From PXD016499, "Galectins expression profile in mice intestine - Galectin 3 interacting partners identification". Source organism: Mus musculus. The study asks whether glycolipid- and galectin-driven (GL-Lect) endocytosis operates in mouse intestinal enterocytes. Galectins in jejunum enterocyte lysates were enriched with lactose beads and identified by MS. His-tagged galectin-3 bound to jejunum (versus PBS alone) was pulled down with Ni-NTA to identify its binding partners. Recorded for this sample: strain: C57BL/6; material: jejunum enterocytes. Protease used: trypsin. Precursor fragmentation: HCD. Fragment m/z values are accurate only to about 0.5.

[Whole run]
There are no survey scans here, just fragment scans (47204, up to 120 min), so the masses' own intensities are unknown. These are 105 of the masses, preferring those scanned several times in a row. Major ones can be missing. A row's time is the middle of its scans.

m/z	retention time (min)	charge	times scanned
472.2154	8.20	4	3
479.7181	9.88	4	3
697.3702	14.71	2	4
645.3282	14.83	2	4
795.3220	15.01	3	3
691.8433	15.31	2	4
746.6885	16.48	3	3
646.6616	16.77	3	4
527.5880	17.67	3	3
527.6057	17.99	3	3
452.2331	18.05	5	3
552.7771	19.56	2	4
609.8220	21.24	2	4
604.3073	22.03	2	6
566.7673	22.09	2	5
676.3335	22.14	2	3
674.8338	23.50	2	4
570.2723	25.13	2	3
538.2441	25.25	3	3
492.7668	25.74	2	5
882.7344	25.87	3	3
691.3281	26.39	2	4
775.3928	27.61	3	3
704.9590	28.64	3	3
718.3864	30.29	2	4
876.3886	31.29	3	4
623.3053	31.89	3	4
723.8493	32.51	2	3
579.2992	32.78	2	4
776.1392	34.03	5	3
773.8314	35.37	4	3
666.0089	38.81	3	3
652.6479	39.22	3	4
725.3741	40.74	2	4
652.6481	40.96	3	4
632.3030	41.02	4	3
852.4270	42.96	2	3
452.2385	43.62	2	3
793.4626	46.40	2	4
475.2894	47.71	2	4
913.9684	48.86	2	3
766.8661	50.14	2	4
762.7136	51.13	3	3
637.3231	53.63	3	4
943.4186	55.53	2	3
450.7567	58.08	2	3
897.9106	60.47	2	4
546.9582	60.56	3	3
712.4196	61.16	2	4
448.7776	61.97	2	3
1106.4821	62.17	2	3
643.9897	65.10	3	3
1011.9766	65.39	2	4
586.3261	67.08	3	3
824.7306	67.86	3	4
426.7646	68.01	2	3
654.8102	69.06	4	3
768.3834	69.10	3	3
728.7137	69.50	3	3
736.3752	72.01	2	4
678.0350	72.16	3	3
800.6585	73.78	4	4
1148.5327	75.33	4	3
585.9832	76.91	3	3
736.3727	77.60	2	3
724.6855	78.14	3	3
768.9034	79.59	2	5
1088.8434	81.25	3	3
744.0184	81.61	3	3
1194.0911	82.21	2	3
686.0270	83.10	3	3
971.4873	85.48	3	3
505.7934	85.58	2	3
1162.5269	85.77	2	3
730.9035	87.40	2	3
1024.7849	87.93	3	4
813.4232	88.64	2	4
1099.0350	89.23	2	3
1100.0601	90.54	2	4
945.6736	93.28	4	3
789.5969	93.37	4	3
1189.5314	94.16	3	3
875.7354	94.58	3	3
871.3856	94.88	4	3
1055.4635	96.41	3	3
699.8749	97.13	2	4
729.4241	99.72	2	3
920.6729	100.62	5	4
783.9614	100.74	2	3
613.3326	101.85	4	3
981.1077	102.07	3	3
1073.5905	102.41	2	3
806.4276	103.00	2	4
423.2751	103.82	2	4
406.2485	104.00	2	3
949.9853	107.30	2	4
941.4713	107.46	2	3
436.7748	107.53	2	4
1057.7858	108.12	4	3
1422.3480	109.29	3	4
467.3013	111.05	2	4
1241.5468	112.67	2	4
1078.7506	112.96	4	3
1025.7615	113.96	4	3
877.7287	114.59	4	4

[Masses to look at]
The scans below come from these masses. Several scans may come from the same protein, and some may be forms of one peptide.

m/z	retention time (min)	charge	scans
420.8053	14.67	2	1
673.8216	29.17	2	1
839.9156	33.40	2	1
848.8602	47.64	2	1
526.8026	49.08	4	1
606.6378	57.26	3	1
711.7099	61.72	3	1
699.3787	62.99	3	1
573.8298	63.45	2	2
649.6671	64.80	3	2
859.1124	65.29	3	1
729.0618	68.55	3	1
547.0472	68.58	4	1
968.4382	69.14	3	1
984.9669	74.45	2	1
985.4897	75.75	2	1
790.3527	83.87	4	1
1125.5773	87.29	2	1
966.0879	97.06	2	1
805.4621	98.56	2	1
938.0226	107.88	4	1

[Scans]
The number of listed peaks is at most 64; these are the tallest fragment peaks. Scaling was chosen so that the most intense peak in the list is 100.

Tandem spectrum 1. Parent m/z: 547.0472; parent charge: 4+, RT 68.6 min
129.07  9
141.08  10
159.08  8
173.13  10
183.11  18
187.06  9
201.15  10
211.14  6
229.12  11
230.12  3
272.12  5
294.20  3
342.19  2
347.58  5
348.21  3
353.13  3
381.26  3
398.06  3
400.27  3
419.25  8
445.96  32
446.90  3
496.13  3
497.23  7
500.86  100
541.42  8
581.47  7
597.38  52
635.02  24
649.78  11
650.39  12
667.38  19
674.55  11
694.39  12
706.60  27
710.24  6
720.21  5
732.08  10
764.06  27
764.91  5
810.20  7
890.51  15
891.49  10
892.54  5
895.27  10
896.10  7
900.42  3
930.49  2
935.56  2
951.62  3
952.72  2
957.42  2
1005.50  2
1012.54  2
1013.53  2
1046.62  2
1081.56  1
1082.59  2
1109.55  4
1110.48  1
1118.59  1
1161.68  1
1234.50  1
Hits:
- ADPLGLEAEKDGVPVFKFPR 99%
Protein: Cytosolic 10-formyltetrahydrofolate dehydrogenase (Aldh1l1, Q8R0Y6)
Peak labels:
159.08 → a2
187.06 → b2
272.12 → y2
419.25 → y3
445.96 → y7 2+
581.47 → y10 2+
597.38 → y16 3+
635.02 → y17 3+
667.38 → y18 3+
694.39 → y5
810.20 → y14 2+
890.51 → y7
891.49 → y7 iso1
895.27 → y16 2+
951.62 → y17 2+
957.42 → b18 2+
1046.62 → y9
1161.68 → y10

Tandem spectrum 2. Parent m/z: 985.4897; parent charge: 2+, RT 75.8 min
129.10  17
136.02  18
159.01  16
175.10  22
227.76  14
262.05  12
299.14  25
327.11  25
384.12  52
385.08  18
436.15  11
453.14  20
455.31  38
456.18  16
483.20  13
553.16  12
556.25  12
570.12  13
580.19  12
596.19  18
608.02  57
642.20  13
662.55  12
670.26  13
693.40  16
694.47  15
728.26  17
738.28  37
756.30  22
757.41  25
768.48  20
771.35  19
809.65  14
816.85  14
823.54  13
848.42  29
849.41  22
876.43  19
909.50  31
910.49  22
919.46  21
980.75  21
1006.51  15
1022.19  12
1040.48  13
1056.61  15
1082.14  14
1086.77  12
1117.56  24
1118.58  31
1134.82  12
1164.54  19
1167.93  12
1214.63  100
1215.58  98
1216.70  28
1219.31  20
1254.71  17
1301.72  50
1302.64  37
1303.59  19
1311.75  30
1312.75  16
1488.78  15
Hits:
- YYGVWSPPTAPNDVYLK 99%
Protein: Inositol polyphosphate multikinase (Ipmk, Q7TT16)
Peak labels:
129.10 → y1-H2O
159.01 → imm. W
299.14 → a2
327.11 → b2
384.12 → b3
385.08 → b3 iso1
483.20 → b4
608.02 → y11 2+
728.26 → a6
738.28 → b6-H2O
756.30 → b6
848.42 → y7
919.46 → y8
1117.56 → y10
1214.63 → y11
1301.72 → y12
1302.64 → y12 iso1

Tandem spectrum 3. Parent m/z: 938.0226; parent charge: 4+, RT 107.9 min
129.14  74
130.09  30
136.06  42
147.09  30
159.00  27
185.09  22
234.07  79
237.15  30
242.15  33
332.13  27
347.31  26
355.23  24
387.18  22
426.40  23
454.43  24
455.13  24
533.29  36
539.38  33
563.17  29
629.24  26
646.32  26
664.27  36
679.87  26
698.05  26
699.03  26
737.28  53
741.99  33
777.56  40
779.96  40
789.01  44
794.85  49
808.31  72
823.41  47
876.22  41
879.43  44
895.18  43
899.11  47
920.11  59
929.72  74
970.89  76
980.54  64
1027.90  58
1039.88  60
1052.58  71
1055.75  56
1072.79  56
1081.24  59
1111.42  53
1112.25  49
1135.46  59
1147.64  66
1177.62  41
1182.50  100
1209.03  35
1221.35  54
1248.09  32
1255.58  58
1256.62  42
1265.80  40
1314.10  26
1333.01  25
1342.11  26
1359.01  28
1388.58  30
Hits:
- AFIFRTAM[Oxidation]QSVGLSLSLLGWVLAIITTYLPHWK 25%
Protein: Claudin (Cldn24, D3YXJ9), if the peptide is right
Peak labels:
129.14 → y1-H2O
136.06 → imm. Y
147.09 → y1
159.00 → imm. W
332.13 → b3
920.11 → b17 2+
1147.64 → b21 2+

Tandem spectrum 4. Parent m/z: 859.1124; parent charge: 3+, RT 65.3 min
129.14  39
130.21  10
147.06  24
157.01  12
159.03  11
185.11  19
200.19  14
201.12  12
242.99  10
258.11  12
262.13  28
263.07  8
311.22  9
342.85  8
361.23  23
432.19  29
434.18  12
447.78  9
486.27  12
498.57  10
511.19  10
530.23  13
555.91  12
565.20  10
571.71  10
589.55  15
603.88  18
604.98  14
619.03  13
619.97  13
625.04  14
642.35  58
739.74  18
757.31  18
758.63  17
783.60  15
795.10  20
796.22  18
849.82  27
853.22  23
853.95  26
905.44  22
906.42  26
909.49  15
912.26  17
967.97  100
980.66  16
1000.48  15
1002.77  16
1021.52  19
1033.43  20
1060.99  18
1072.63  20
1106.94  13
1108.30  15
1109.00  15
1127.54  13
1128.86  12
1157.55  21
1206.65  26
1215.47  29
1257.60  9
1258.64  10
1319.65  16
Hits:
- VLMEREFPGFLENQKDPLAVDK 99%
Protein: Protein S100-A10 (S100a10, P08207)
Peak labels:
129.14 → y1-H2O
147.06 → y1
185.11 → a2
262.13 → y2
361.23 → y3
432.19 → y4
530.23 → b9 2+
603.88 → b10 2+
619.97 → y11-H2O 2+
642.35 → y6
757.31 → y7
853.22 → p-H2O 3+
905.44 → b7
909.49 → y16 2+
967.97 → b16 2+
1072.63 → b18 2+
1127.54 → y10
1157.55 → b20 2+
1319.65 → b11

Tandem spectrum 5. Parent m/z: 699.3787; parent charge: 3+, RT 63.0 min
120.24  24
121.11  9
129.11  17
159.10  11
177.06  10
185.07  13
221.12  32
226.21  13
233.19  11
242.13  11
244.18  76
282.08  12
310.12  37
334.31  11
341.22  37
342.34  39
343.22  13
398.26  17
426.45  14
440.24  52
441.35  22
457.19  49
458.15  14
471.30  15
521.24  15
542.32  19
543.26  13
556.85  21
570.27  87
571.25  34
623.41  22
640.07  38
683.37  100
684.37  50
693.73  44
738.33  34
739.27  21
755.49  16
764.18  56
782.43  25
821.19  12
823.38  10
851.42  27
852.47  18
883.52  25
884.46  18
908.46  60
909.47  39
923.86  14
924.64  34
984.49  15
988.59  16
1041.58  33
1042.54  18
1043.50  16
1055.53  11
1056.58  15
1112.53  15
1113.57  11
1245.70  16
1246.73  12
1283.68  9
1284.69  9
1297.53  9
Hits:
- DGHFIPALGFGTTVPDKVPK 99%
Protein: 3-alpha-hydroxysteroid dehydrogenase type 1 (Akr1c14, Q91WT7)
Peak labels:
129.11 → y1-H2O
226.21 → y2-H2O
244.18 → y2
282.08 → a3
310.12 → b3
334.31 → b6 2+
342.34 → y6 2+
343.22 → y3
426.45 → b8 2+
457.19 → b4
458.15 → b4 iso1
471.30 → y4
521.24 → y10 2+
556.85 → b11 2+
570.27 → b5
571.25 → b5 iso1
623.41 → y12 2+
683.37 → y6
684.37 → y6 iso1
693.73 → p-H2O 3+
738.33 → b7
739.27 → b7 iso1
764.18 → y15 2+
782.43 → y7
851.42 → b8
852.47 → b8 iso1
883.52 → y8
884.46 → y8 iso1
908.46 → b9
909.47 → b9 iso1
984.49 → y9
1041.58 → y10
1042.54 → y10 iso1
1055.53 → b10
1112.53 → b11
1113.57 → b11 iso1
1245.70 → y12
1246.73 → y12 iso1

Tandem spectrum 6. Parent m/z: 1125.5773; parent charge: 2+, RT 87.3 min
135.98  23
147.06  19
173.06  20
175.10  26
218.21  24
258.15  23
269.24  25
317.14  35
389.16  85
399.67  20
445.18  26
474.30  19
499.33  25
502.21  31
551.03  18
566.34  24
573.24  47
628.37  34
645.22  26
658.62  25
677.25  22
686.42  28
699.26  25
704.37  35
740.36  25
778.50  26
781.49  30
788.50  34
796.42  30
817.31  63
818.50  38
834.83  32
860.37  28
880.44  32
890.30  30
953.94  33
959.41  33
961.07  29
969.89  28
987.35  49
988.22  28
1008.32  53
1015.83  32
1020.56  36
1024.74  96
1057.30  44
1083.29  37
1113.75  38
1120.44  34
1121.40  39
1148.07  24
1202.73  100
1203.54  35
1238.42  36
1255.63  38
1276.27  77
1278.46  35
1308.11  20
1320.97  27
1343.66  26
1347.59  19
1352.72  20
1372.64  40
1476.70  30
Hits:
- TTPYQIACGISQGLADNTVVAK 90%
Protein: Threonine--tRNA ligase 1, cytoplasmic (Tars1, Q9D0R2)
Peak labels:
135.98 → imm. Y
147.06 → y1
175.10 → a2
218.21 → y2
317.14 → y3
445.18 → b4-H2O
499.33 → y5-H2O
573.24 → b5-H2O
658.62 → y13 2+
686.42 → b6-H2O
704.37 → b6
817.31 → y8
818.50 → y8 iso1
860.37 → b8-H2O
987.35 → y10
988.22 → y10 iso1
1024.74 → y20 2+
1202.73 → y12
1203.54 → y12 iso1
1372.64 → y14
1476.70 → a15

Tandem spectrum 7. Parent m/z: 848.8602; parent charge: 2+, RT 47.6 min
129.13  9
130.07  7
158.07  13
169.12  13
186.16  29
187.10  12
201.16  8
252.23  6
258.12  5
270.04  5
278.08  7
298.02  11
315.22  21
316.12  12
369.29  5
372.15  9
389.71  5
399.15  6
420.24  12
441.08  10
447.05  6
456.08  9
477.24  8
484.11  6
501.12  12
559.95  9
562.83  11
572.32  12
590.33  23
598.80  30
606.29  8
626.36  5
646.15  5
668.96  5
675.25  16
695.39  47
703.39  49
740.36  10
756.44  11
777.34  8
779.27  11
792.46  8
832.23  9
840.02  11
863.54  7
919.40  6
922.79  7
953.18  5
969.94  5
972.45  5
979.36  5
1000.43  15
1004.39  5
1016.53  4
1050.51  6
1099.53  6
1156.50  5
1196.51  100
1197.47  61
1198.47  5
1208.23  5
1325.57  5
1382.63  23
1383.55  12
Hits: no reliable match

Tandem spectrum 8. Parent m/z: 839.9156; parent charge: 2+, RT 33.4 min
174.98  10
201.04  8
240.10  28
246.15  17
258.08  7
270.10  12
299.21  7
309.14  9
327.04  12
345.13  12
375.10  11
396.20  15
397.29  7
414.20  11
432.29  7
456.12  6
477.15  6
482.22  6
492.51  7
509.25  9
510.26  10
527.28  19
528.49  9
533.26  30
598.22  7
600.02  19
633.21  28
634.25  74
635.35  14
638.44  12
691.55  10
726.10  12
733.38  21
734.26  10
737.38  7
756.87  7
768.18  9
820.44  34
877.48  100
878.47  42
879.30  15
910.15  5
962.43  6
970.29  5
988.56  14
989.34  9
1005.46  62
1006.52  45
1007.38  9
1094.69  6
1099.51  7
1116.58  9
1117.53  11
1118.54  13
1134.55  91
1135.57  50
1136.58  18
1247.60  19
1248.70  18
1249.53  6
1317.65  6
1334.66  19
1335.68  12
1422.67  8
Hits:
- GSLSSLEQGSVTGTEAR 99%
Protein: ATP-binding cassette sub-family G member 5 (Abcg5, Q99PE8)
Peak labels:
174.98 → y1
240.10 → b3-H2O
246.15 → y2
258.08 → b3
327.04 → b4-H2O
345.13 → b4
375.10 → y3
414.20 → b5-H2O
432.29 → b5
527.28 → b6-H2O
533.26 → y5
634.25 → y6
635.35 → y6 iso1
733.38 → y7
734.26 → y7 iso1
768.18 → y15 2+
820.44 → y8
877.48 → y9
878.47 → y9 iso1
988.56 → y10-NH3
1005.46 → y10
1006.52 → y10 iso1
1116.58 → y11-H2O
1117.53 → y11-NH3
1118.54 → a12
1134.55 → y11
1135.57 → y11 iso1
1247.60 → y12
1248.70 → y12 iso1
1317.65 → y13-NH3
1334.66 → y13
1335.68 → y13 iso1

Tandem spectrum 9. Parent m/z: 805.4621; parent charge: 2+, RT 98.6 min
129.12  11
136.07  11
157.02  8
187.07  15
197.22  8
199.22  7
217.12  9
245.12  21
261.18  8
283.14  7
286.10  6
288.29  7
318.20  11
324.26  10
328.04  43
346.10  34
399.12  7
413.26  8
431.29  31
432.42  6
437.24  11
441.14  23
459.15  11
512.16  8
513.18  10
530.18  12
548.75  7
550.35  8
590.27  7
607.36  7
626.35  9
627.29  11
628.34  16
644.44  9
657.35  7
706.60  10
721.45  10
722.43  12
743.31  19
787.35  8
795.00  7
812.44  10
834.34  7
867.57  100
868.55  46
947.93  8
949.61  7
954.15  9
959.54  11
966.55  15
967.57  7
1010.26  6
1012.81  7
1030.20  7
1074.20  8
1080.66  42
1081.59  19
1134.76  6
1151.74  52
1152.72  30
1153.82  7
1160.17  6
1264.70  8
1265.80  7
Hits:
- DETIANVPILILGNK 99%
Protein: Small COPII coat GTPase SAR1B (Sar1b, Q9CQC9)
Peak labels:
129.12 → y1-H2O
217.12 → a2
245.12 → b2
261.18 → y2
318.20 → y3
328.04 → b3-H2O
346.10 → b3
413.26 → y4-H2O
431.29 → y4
432.42 → y4 iso1
441.14 → b4-H2O
459.15 → b4
512.16 → b5-H2O
513.18 → b5-NH3
530.18 → b5
626.35 → b6-H2O
627.29 → b6-NH3
644.44 → b6
657.35 → y6
743.31 → b7
812.44 → a8
867.57 → y8
868.55 → y8 iso1
949.61 → y9-NH3
966.55 → y9
967.57 → y9 iso1
1080.66 → y10
1081.59 → y10 iso1
1134.76 → y11-NH3
1151.74 → y11
1152.72 → y11 iso1
1264.70 → y12
1265.80 → y12 iso1

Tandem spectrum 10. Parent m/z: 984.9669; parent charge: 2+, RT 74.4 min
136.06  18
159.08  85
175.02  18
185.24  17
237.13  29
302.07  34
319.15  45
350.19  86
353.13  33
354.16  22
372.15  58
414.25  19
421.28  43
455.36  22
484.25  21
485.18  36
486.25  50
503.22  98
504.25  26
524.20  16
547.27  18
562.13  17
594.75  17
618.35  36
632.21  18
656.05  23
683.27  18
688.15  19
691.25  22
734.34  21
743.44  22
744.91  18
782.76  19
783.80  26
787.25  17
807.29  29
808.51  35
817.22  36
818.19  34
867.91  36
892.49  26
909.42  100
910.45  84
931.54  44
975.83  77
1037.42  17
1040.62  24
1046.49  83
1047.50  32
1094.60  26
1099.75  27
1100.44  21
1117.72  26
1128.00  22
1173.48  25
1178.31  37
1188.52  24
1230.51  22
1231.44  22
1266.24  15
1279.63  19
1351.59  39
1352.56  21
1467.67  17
Hits:
- VHLAPPQTWTGYDPSWN 99%
Protein: Alpha-1,3-mannosyl-glycoprotein 2-beta-N-acetylglucosaminyltransferase (Mgat1, P27808)
Peak labels:
136.06 → imm. Y
159.08 → imm. W
237.13 → b2
302.07 → y2-NH3
319.15 → y2
350.19 → b3
421.28 → b4
485.18 → y4-H2O
503.22 → y4
504.25 → y4 iso1
618.35 → y5
743.44 → b7
975.83 → p-H2O 2+
1188.52 → b11
1351.59 → b12
1352.56 → b12 iso1

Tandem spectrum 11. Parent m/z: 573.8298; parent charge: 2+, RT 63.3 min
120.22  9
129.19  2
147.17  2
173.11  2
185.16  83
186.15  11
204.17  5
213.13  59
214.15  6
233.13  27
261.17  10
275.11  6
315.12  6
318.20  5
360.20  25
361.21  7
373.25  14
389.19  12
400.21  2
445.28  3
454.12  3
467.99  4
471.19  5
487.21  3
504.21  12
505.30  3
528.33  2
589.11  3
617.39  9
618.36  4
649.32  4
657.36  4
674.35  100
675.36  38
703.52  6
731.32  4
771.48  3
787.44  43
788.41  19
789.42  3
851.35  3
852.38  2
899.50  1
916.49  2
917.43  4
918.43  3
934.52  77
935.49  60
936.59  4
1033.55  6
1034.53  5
Hits:
- LVFLGLDNAGK 99%
Protein: Small COPII coat GTPase SAR1B (Sar1b, Q9CQC9) (or a close relative)
Peak labels:
120.22 → imm. F
147.17 → y1
185.16 → a2
204.17 → y2
213.13 → b2
275.11 → y3
360.20 → b3
361.21 → b3 iso1
389.19 → y4
445.28 → a4
487.21 → y5-NH3
504.21 → y5
505.30 → y5 iso1
617.39 → y6
618.36 → y6 iso1
657.36 → y7-NH3
674.35 → y7
675.36 → y7 iso1
787.44 → y8
788.41 → y8 iso1
916.49 → y9-H2O
917.43 → y9-NH3
918.43 → y9-NH3 iso1
934.52 → y9
1033.55 → y10

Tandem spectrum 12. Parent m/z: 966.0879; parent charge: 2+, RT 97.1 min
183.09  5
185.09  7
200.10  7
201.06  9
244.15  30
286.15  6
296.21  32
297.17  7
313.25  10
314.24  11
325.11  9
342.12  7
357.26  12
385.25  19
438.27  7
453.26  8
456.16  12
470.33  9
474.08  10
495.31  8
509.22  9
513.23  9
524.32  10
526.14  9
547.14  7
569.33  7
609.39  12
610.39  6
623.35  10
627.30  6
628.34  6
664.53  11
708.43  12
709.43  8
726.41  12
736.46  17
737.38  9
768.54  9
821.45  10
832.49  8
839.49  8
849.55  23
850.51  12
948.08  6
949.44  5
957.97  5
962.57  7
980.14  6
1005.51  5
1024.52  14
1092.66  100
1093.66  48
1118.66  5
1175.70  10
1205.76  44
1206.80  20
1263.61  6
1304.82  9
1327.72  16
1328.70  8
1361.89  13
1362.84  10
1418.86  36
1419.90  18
Hits:
- VTIAQGGVLPNIQAVLLPK 99%
Protein: Histone H2A type 2-A (Hist2h2aa1, Q6GSS7) (or a close relative)
Peak labels:
183.09 → b2-H2O
201.06 → b2
244.15 → y2
286.15 → a3
296.21 → b3-H2O
314.24 → b3
357.26 → y3
385.25 → b4
453.26 → y4-NH3
470.33 → y4
495.31 → b5-H2O
513.23 → b5
547.14 → y10 2+
569.33 → y5
609.39 → b7-H2O
623.35 → y6-NH3
627.30 → b7
708.43 → b8-H2O
726.41 → b8
768.54 → y7
821.45 → b9-H2O
839.49 → b9
1092.66 → y10
1093.66 → y10 iso1
1205.76 → y11
1206.80 → y11 iso1
1304.82 → y12
1361.89 → y13
1418.86 → y14
1419.90 → y14 iso1

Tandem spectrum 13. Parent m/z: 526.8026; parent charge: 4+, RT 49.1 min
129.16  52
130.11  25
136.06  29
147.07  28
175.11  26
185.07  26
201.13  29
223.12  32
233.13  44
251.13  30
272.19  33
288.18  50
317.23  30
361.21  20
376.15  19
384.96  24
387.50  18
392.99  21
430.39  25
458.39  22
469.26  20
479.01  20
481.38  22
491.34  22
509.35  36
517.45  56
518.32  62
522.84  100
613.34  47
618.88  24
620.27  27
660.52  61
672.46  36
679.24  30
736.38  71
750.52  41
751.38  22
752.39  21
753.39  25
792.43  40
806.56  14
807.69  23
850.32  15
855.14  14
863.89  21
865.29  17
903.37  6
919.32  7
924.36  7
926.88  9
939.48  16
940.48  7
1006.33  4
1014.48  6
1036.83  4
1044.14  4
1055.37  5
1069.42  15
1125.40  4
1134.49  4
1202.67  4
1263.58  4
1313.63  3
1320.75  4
Hits:
- HLQLAIRNDEELNKLLGK 90%
Protein: Histone H2A type 2-A (Hist2h2aa1, Q6GSS7) (or a close relative)
Peak labels:
129.16 → y1-H2O
147.07 → y1
223.12 → a2
233.13 → b2-H2O
251.13 → b2
317.23 → y3
361.21 → b3-H2O
430.39 → y4
618.88 → y16 3+
660.52 → b11 2+
672.46 → y6
863.89 → y15 2+

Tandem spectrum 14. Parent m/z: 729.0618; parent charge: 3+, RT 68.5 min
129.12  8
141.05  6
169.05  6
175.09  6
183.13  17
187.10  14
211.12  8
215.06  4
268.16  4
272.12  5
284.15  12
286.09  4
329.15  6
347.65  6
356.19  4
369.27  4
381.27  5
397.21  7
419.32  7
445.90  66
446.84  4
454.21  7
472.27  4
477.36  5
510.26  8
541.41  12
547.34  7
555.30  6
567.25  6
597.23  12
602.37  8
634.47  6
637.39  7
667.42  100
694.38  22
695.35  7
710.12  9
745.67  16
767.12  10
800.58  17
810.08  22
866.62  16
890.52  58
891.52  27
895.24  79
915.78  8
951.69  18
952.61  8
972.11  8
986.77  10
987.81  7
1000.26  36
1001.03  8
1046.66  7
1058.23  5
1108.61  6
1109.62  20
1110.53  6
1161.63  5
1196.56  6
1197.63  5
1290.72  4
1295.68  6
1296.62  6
The same neutral mass as scan 1, in a different charge state and at about the same time. The peaks in common include scan 1's y7 2+, y9, y10, y14 2+, y16 2+, y16 3+, y17 2+ and y18 3+.
Hits:
- ADPLGLEAEKDGVPVFKFPR 99%
Protein: Cytosolic 10-formyltetrahydrofolate dehydrogenase (Aldh1l1, Q8R0Y6)
Peak labels:
169.05 → b2-H2O
175.09 → y1
187.10 → b2
272.12 → y2
284.15 → b3
397.21 → b4
419.32 → y3
445.90 → y7 2+
454.21 → b5
547.34 → y4
567.25 → b6
597.23 → y16 3+
667.42 → y18 3+
694.38 → y5
695.35 → y5 iso1
710.12 → y12 2+
745.67 → y13 2+
810.08 → y14 2+
866.62 → y15 2+
890.52 → y7
891.52 → y7 iso1
895.24 → y16 2+
951.69 → y17 2+
1000.26 → y18 2+
1046.66 → y9
1161.63 → y10
1196.56 → b12
1197.63 → b12 iso1
1295.68 → b13

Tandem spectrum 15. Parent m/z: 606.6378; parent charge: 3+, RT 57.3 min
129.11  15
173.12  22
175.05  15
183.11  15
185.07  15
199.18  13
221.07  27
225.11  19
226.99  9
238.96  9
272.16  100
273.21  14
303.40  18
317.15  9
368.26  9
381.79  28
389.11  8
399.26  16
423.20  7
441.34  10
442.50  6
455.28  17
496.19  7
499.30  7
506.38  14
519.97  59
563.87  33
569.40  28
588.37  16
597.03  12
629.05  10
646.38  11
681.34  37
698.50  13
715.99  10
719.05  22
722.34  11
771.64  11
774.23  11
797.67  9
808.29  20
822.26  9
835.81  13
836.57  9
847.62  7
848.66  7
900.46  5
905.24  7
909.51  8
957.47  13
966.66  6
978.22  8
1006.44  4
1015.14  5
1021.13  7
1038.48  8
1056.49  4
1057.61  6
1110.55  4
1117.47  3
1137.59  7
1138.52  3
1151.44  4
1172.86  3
Hits:
- RIEPHEFEVFFDPR 99%
Protein: C->U-editing enzyme APOBEC-1 (Apobec1, P51908)
Peak labels:
129.11 → a1
175.05 → y1
272.16 → y2
317.15 → b5 2+
381.79 → b6 2+
399.26 → b3
455.28 → y7 2+ or b7 2+
496.19 → b4
519.97 → b8 2+
569.40 → b9 2+
681.34 → y5
774.23 → b12 2+
822.26 → b13 2+ or y13-H2O 2+
1038.48 → b8
1056.49 → y8
1137.59 → b9
1138.52 → b9 iso1

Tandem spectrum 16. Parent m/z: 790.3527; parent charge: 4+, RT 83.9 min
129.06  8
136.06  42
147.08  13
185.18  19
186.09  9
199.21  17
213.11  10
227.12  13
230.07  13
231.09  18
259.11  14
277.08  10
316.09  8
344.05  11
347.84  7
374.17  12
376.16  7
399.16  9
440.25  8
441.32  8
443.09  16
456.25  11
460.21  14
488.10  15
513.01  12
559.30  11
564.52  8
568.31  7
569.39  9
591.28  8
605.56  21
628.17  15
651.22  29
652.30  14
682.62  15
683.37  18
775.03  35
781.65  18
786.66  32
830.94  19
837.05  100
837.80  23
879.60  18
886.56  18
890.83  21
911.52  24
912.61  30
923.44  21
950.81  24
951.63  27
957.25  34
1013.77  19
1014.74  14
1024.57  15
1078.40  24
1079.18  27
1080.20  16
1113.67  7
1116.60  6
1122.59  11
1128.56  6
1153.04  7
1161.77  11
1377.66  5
Hits:
- [-17.0265]-QFDNYGEEFTMHDTIGCYLDIDKGHVK 90%
Protein: ATP-dependent RNA helicase DDX1 (Ddx1, Q91VR5)
Peak labels:
129.06 → y1-H2O
136.06 → imm. Y
147.08 → y1
231.09 → a2
259.11 → b2
374.17 → b3
440.25 → y4
456.25 → y8 2+
460.21 → a4
488.10 → b4
513.01 → y9 2+
568.31 → y5
605.56 → y16 3+
651.22 → b5
652.30 → b5 iso1
683.37 → y6
775.03 → y20 3+
781.65 → y14 2+
837.05 → y22 3+
911.52 → y8
1024.57 → y9
1161.77 → y20 2+

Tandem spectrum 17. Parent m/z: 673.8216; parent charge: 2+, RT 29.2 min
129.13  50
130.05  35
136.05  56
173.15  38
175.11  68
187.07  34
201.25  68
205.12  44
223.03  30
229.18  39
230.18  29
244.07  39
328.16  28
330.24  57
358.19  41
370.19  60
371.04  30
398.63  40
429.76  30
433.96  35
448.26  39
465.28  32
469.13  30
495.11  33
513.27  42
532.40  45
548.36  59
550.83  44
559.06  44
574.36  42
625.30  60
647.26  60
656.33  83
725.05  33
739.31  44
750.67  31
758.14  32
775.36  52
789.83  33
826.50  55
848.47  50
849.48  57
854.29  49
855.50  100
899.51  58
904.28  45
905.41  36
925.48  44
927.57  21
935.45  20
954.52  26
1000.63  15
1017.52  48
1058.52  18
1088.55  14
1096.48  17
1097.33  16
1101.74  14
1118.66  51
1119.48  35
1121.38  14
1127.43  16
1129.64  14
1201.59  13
Hits:
- VETLEQDNGWR 99%
Protein: Inositol polyphosphate multikinase (Ipmk, Q7TT16)
Peak labels:
175.11 → y1
201.25 → a2
229.18 → b2
330.24 → b3
532.40 → y4
647.26 → y5
775.36 → y6
904.28 → y7
1017.52 → y8
1118.66 → y9
1119.48 → y9 iso1

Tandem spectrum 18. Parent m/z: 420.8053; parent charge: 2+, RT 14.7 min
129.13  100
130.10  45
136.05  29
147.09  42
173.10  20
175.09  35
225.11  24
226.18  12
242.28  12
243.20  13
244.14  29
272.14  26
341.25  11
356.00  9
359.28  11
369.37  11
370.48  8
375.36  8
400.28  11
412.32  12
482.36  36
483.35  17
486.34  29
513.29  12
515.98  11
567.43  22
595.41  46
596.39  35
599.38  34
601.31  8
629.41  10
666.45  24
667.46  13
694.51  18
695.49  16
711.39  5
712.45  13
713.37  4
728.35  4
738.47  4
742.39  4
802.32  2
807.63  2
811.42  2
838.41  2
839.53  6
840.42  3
Hits:
- KILVVLR 75%
Protein: Bridge-like lipid transfer protein family member 3A (Bltp3a, A0A3B2W3R7), if the peptide is right
Peak labels:
175.09 → y1
225.11 → b2-NH3
242.28 → b2
486.34 → y4
599.38 → y5
666.45 → b6
667.46 → b6 iso1
694.51 → y6-H2O
712.45 → y6
713.37 → y6 iso1

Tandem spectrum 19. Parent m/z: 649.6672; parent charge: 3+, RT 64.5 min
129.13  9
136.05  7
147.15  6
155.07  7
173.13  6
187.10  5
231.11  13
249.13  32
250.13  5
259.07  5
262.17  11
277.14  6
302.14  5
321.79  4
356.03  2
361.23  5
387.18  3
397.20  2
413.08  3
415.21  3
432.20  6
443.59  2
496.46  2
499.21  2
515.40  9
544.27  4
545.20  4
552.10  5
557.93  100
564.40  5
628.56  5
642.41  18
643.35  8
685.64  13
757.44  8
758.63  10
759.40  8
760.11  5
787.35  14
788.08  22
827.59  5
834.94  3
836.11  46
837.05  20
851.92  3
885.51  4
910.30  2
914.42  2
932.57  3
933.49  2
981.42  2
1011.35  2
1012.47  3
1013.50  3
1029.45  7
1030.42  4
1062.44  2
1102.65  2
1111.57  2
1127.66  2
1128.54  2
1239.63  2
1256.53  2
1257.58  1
Compared with scan 4, the neutral mass is about 628.34 Da lighter. Recurring here: that scan's y1, y2, y3, y4, y6, y7 and y10. Shifted by that mass, divided by the ion's charge: that scan's b7 to 277.14 (b2 here), b18 2+ to 758.63 (b13 2+ here).
Hits:
- EFPGFLENQKDPLAVDK 99%
Protein: Protein S100-A10 (S100a10, P08207)
Peak labels:
129.13 → y1-H2O
147.15 → y1
249.13 → a2
259.07 → b2-H2O
262.17 → y2
277.14 → b2
321.79 → y6 2+
361.23 → y3
415.21 → y4-NH3
432.20 → y4
557.93 → y15 3+
564.40 → y10 2+
642.41 → y6
643.35 → y6 iso1
685.64 → y12 2+
757.44 → y7
758.63 → b13 2+
787.35 → y14 2+
836.11 → y15 2+
885.51 → y8
1013.50 → y9
1062.44 → b9
1127.66 → y10
1128.54 → y10 iso1

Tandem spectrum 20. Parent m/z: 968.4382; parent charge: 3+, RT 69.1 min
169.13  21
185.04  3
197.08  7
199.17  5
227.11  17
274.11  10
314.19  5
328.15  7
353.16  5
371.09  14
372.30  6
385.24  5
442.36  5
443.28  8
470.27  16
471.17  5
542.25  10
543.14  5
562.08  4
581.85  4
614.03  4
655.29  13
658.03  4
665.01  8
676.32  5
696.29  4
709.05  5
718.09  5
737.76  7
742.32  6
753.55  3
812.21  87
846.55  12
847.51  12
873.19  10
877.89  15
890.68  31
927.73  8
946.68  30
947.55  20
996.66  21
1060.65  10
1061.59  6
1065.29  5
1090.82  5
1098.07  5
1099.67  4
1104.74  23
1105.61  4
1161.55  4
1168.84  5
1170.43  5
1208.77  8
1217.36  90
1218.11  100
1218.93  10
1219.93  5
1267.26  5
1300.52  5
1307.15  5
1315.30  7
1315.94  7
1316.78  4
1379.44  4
Hits: unassigned

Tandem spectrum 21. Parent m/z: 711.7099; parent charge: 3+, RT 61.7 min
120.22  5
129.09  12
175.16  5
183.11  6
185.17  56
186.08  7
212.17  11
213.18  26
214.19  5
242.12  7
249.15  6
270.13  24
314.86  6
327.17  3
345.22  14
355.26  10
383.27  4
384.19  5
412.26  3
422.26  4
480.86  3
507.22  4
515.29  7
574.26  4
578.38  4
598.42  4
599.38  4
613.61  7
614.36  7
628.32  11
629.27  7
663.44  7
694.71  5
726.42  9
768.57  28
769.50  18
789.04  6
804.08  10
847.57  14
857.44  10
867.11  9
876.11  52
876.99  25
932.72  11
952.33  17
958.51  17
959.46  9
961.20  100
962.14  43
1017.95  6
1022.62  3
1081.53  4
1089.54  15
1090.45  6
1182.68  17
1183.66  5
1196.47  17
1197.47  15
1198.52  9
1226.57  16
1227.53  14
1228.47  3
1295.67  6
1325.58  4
Hits:
- VIGLGSAPLVHMTGPENDGIR 99%
Protein: Butyrophilin-like protein 1 (Btnl1, Q7TST0)
Peak labels:
175.16 → y1
185.17 → a2
213.18 → b2
242.12 → a3
270.13 → b3
327.17 → y3-H2O
345.22 → y3
355.26 → a4
383.27 → b4
422.26 → b5-H2O
574.26 → y5
598.42 → b7
663.44 → y12 2+
768.57 → y14 2+
804.08 → y15 2+
847.57 → y16 2+
857.44 → y8
867.11 → y17-H2O 2+
876.11 → y17 2+
932.72 → y18 2+
958.51 → y9
959.46 → y9 iso1
961.20 → y19 2+
1089.54 → y10
1090.45 → y10 iso1
1226.57 → y11
1227.53 → y11 iso1
1325.58 → y12

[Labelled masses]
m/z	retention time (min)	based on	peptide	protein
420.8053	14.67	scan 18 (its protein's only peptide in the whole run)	KILVVLR (uncertain)	Bltp3a, if the peptide is right (rests on one peptide)
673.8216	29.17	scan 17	VETLEQDNGWR	Ipmk
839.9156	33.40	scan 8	GSLSSLEQGSVTGTEAR	Abcg5
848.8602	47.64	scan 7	unknown	-
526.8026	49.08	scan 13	HLQLAIRNDEELNKLLGK	Hist2h2aa1 (or a close relative)
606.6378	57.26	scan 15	RIEPHEFEVFFDPR	Apobec1
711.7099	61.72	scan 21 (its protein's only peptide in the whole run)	VIGLGSAPLVHMTGPENDGIR	Btnl1 (rests on one peptide)
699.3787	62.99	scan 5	DGHFIPALGFGTTVPDKVPK	Akr1c14
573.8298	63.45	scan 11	LVFLGLDNAGK	Sar1b (or a close relative)
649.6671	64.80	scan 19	EFPGFLENQKDPLAVDK	S100a10
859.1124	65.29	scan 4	VLMEREFPGFLENQKDPLAVDK	S100a10
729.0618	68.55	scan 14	ADPLGLEAEKDGVPVFKFPR	Aldh1l1
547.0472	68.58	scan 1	ADPLGLEAEKDGVPVFKFPR	Aldh1l1
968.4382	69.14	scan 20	unknown	-
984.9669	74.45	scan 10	VHLAPPQTWTGYDPSWN	Mgat1
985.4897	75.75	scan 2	YYGVWSPPTAPNDVYLK	Ipmk
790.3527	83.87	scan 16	[-17.0265]-QFDNYGEEFTMHDTIGCYLDIDKGHVK	Ddx1
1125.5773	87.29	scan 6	TTPYQIACGISQGLADNTVVAK	Tars1
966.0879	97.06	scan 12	VTIAQGGVLPNIQAVLLPK	Hist2h2aa1 (or a close relative)
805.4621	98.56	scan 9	DETIANVPILILGNK	Sar1b
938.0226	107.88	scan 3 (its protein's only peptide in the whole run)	AFIFRTAM[Oxidation]QSVGLSLSLLGWVLAIITTYLPHWK (only a guess)	Cldn24, if the peptide is right (rests on one peptide)

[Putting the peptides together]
- Scans 2 and 17: 2 peptides of Inositol polyphosphate multikinase (Ipmk, Q7TT16). These scans cover residues 96-112 and 317-327 of its 396 residues.
- Scans 4 and 19: 2 peptides of Protein S100-A10 (S100a10, P08207). These scans cover residues 33-54 of its 97 residues.
- Scans 9 and 11: 2 peptides of Small COPII coat GTPase SAR1B (Sar1b, Q9CQC9). These scans cover residues 28-38 and 121-135 of its 198 residues. 1 of the peptides could also come from a close relative.
- Scans 12 and 13: 2 peptides of Histone H2A type 2-A (Hist2h2aa1, Q6GSS7). These scans cover residues 83-119 of its 130 residues. Each could also come from a close relative.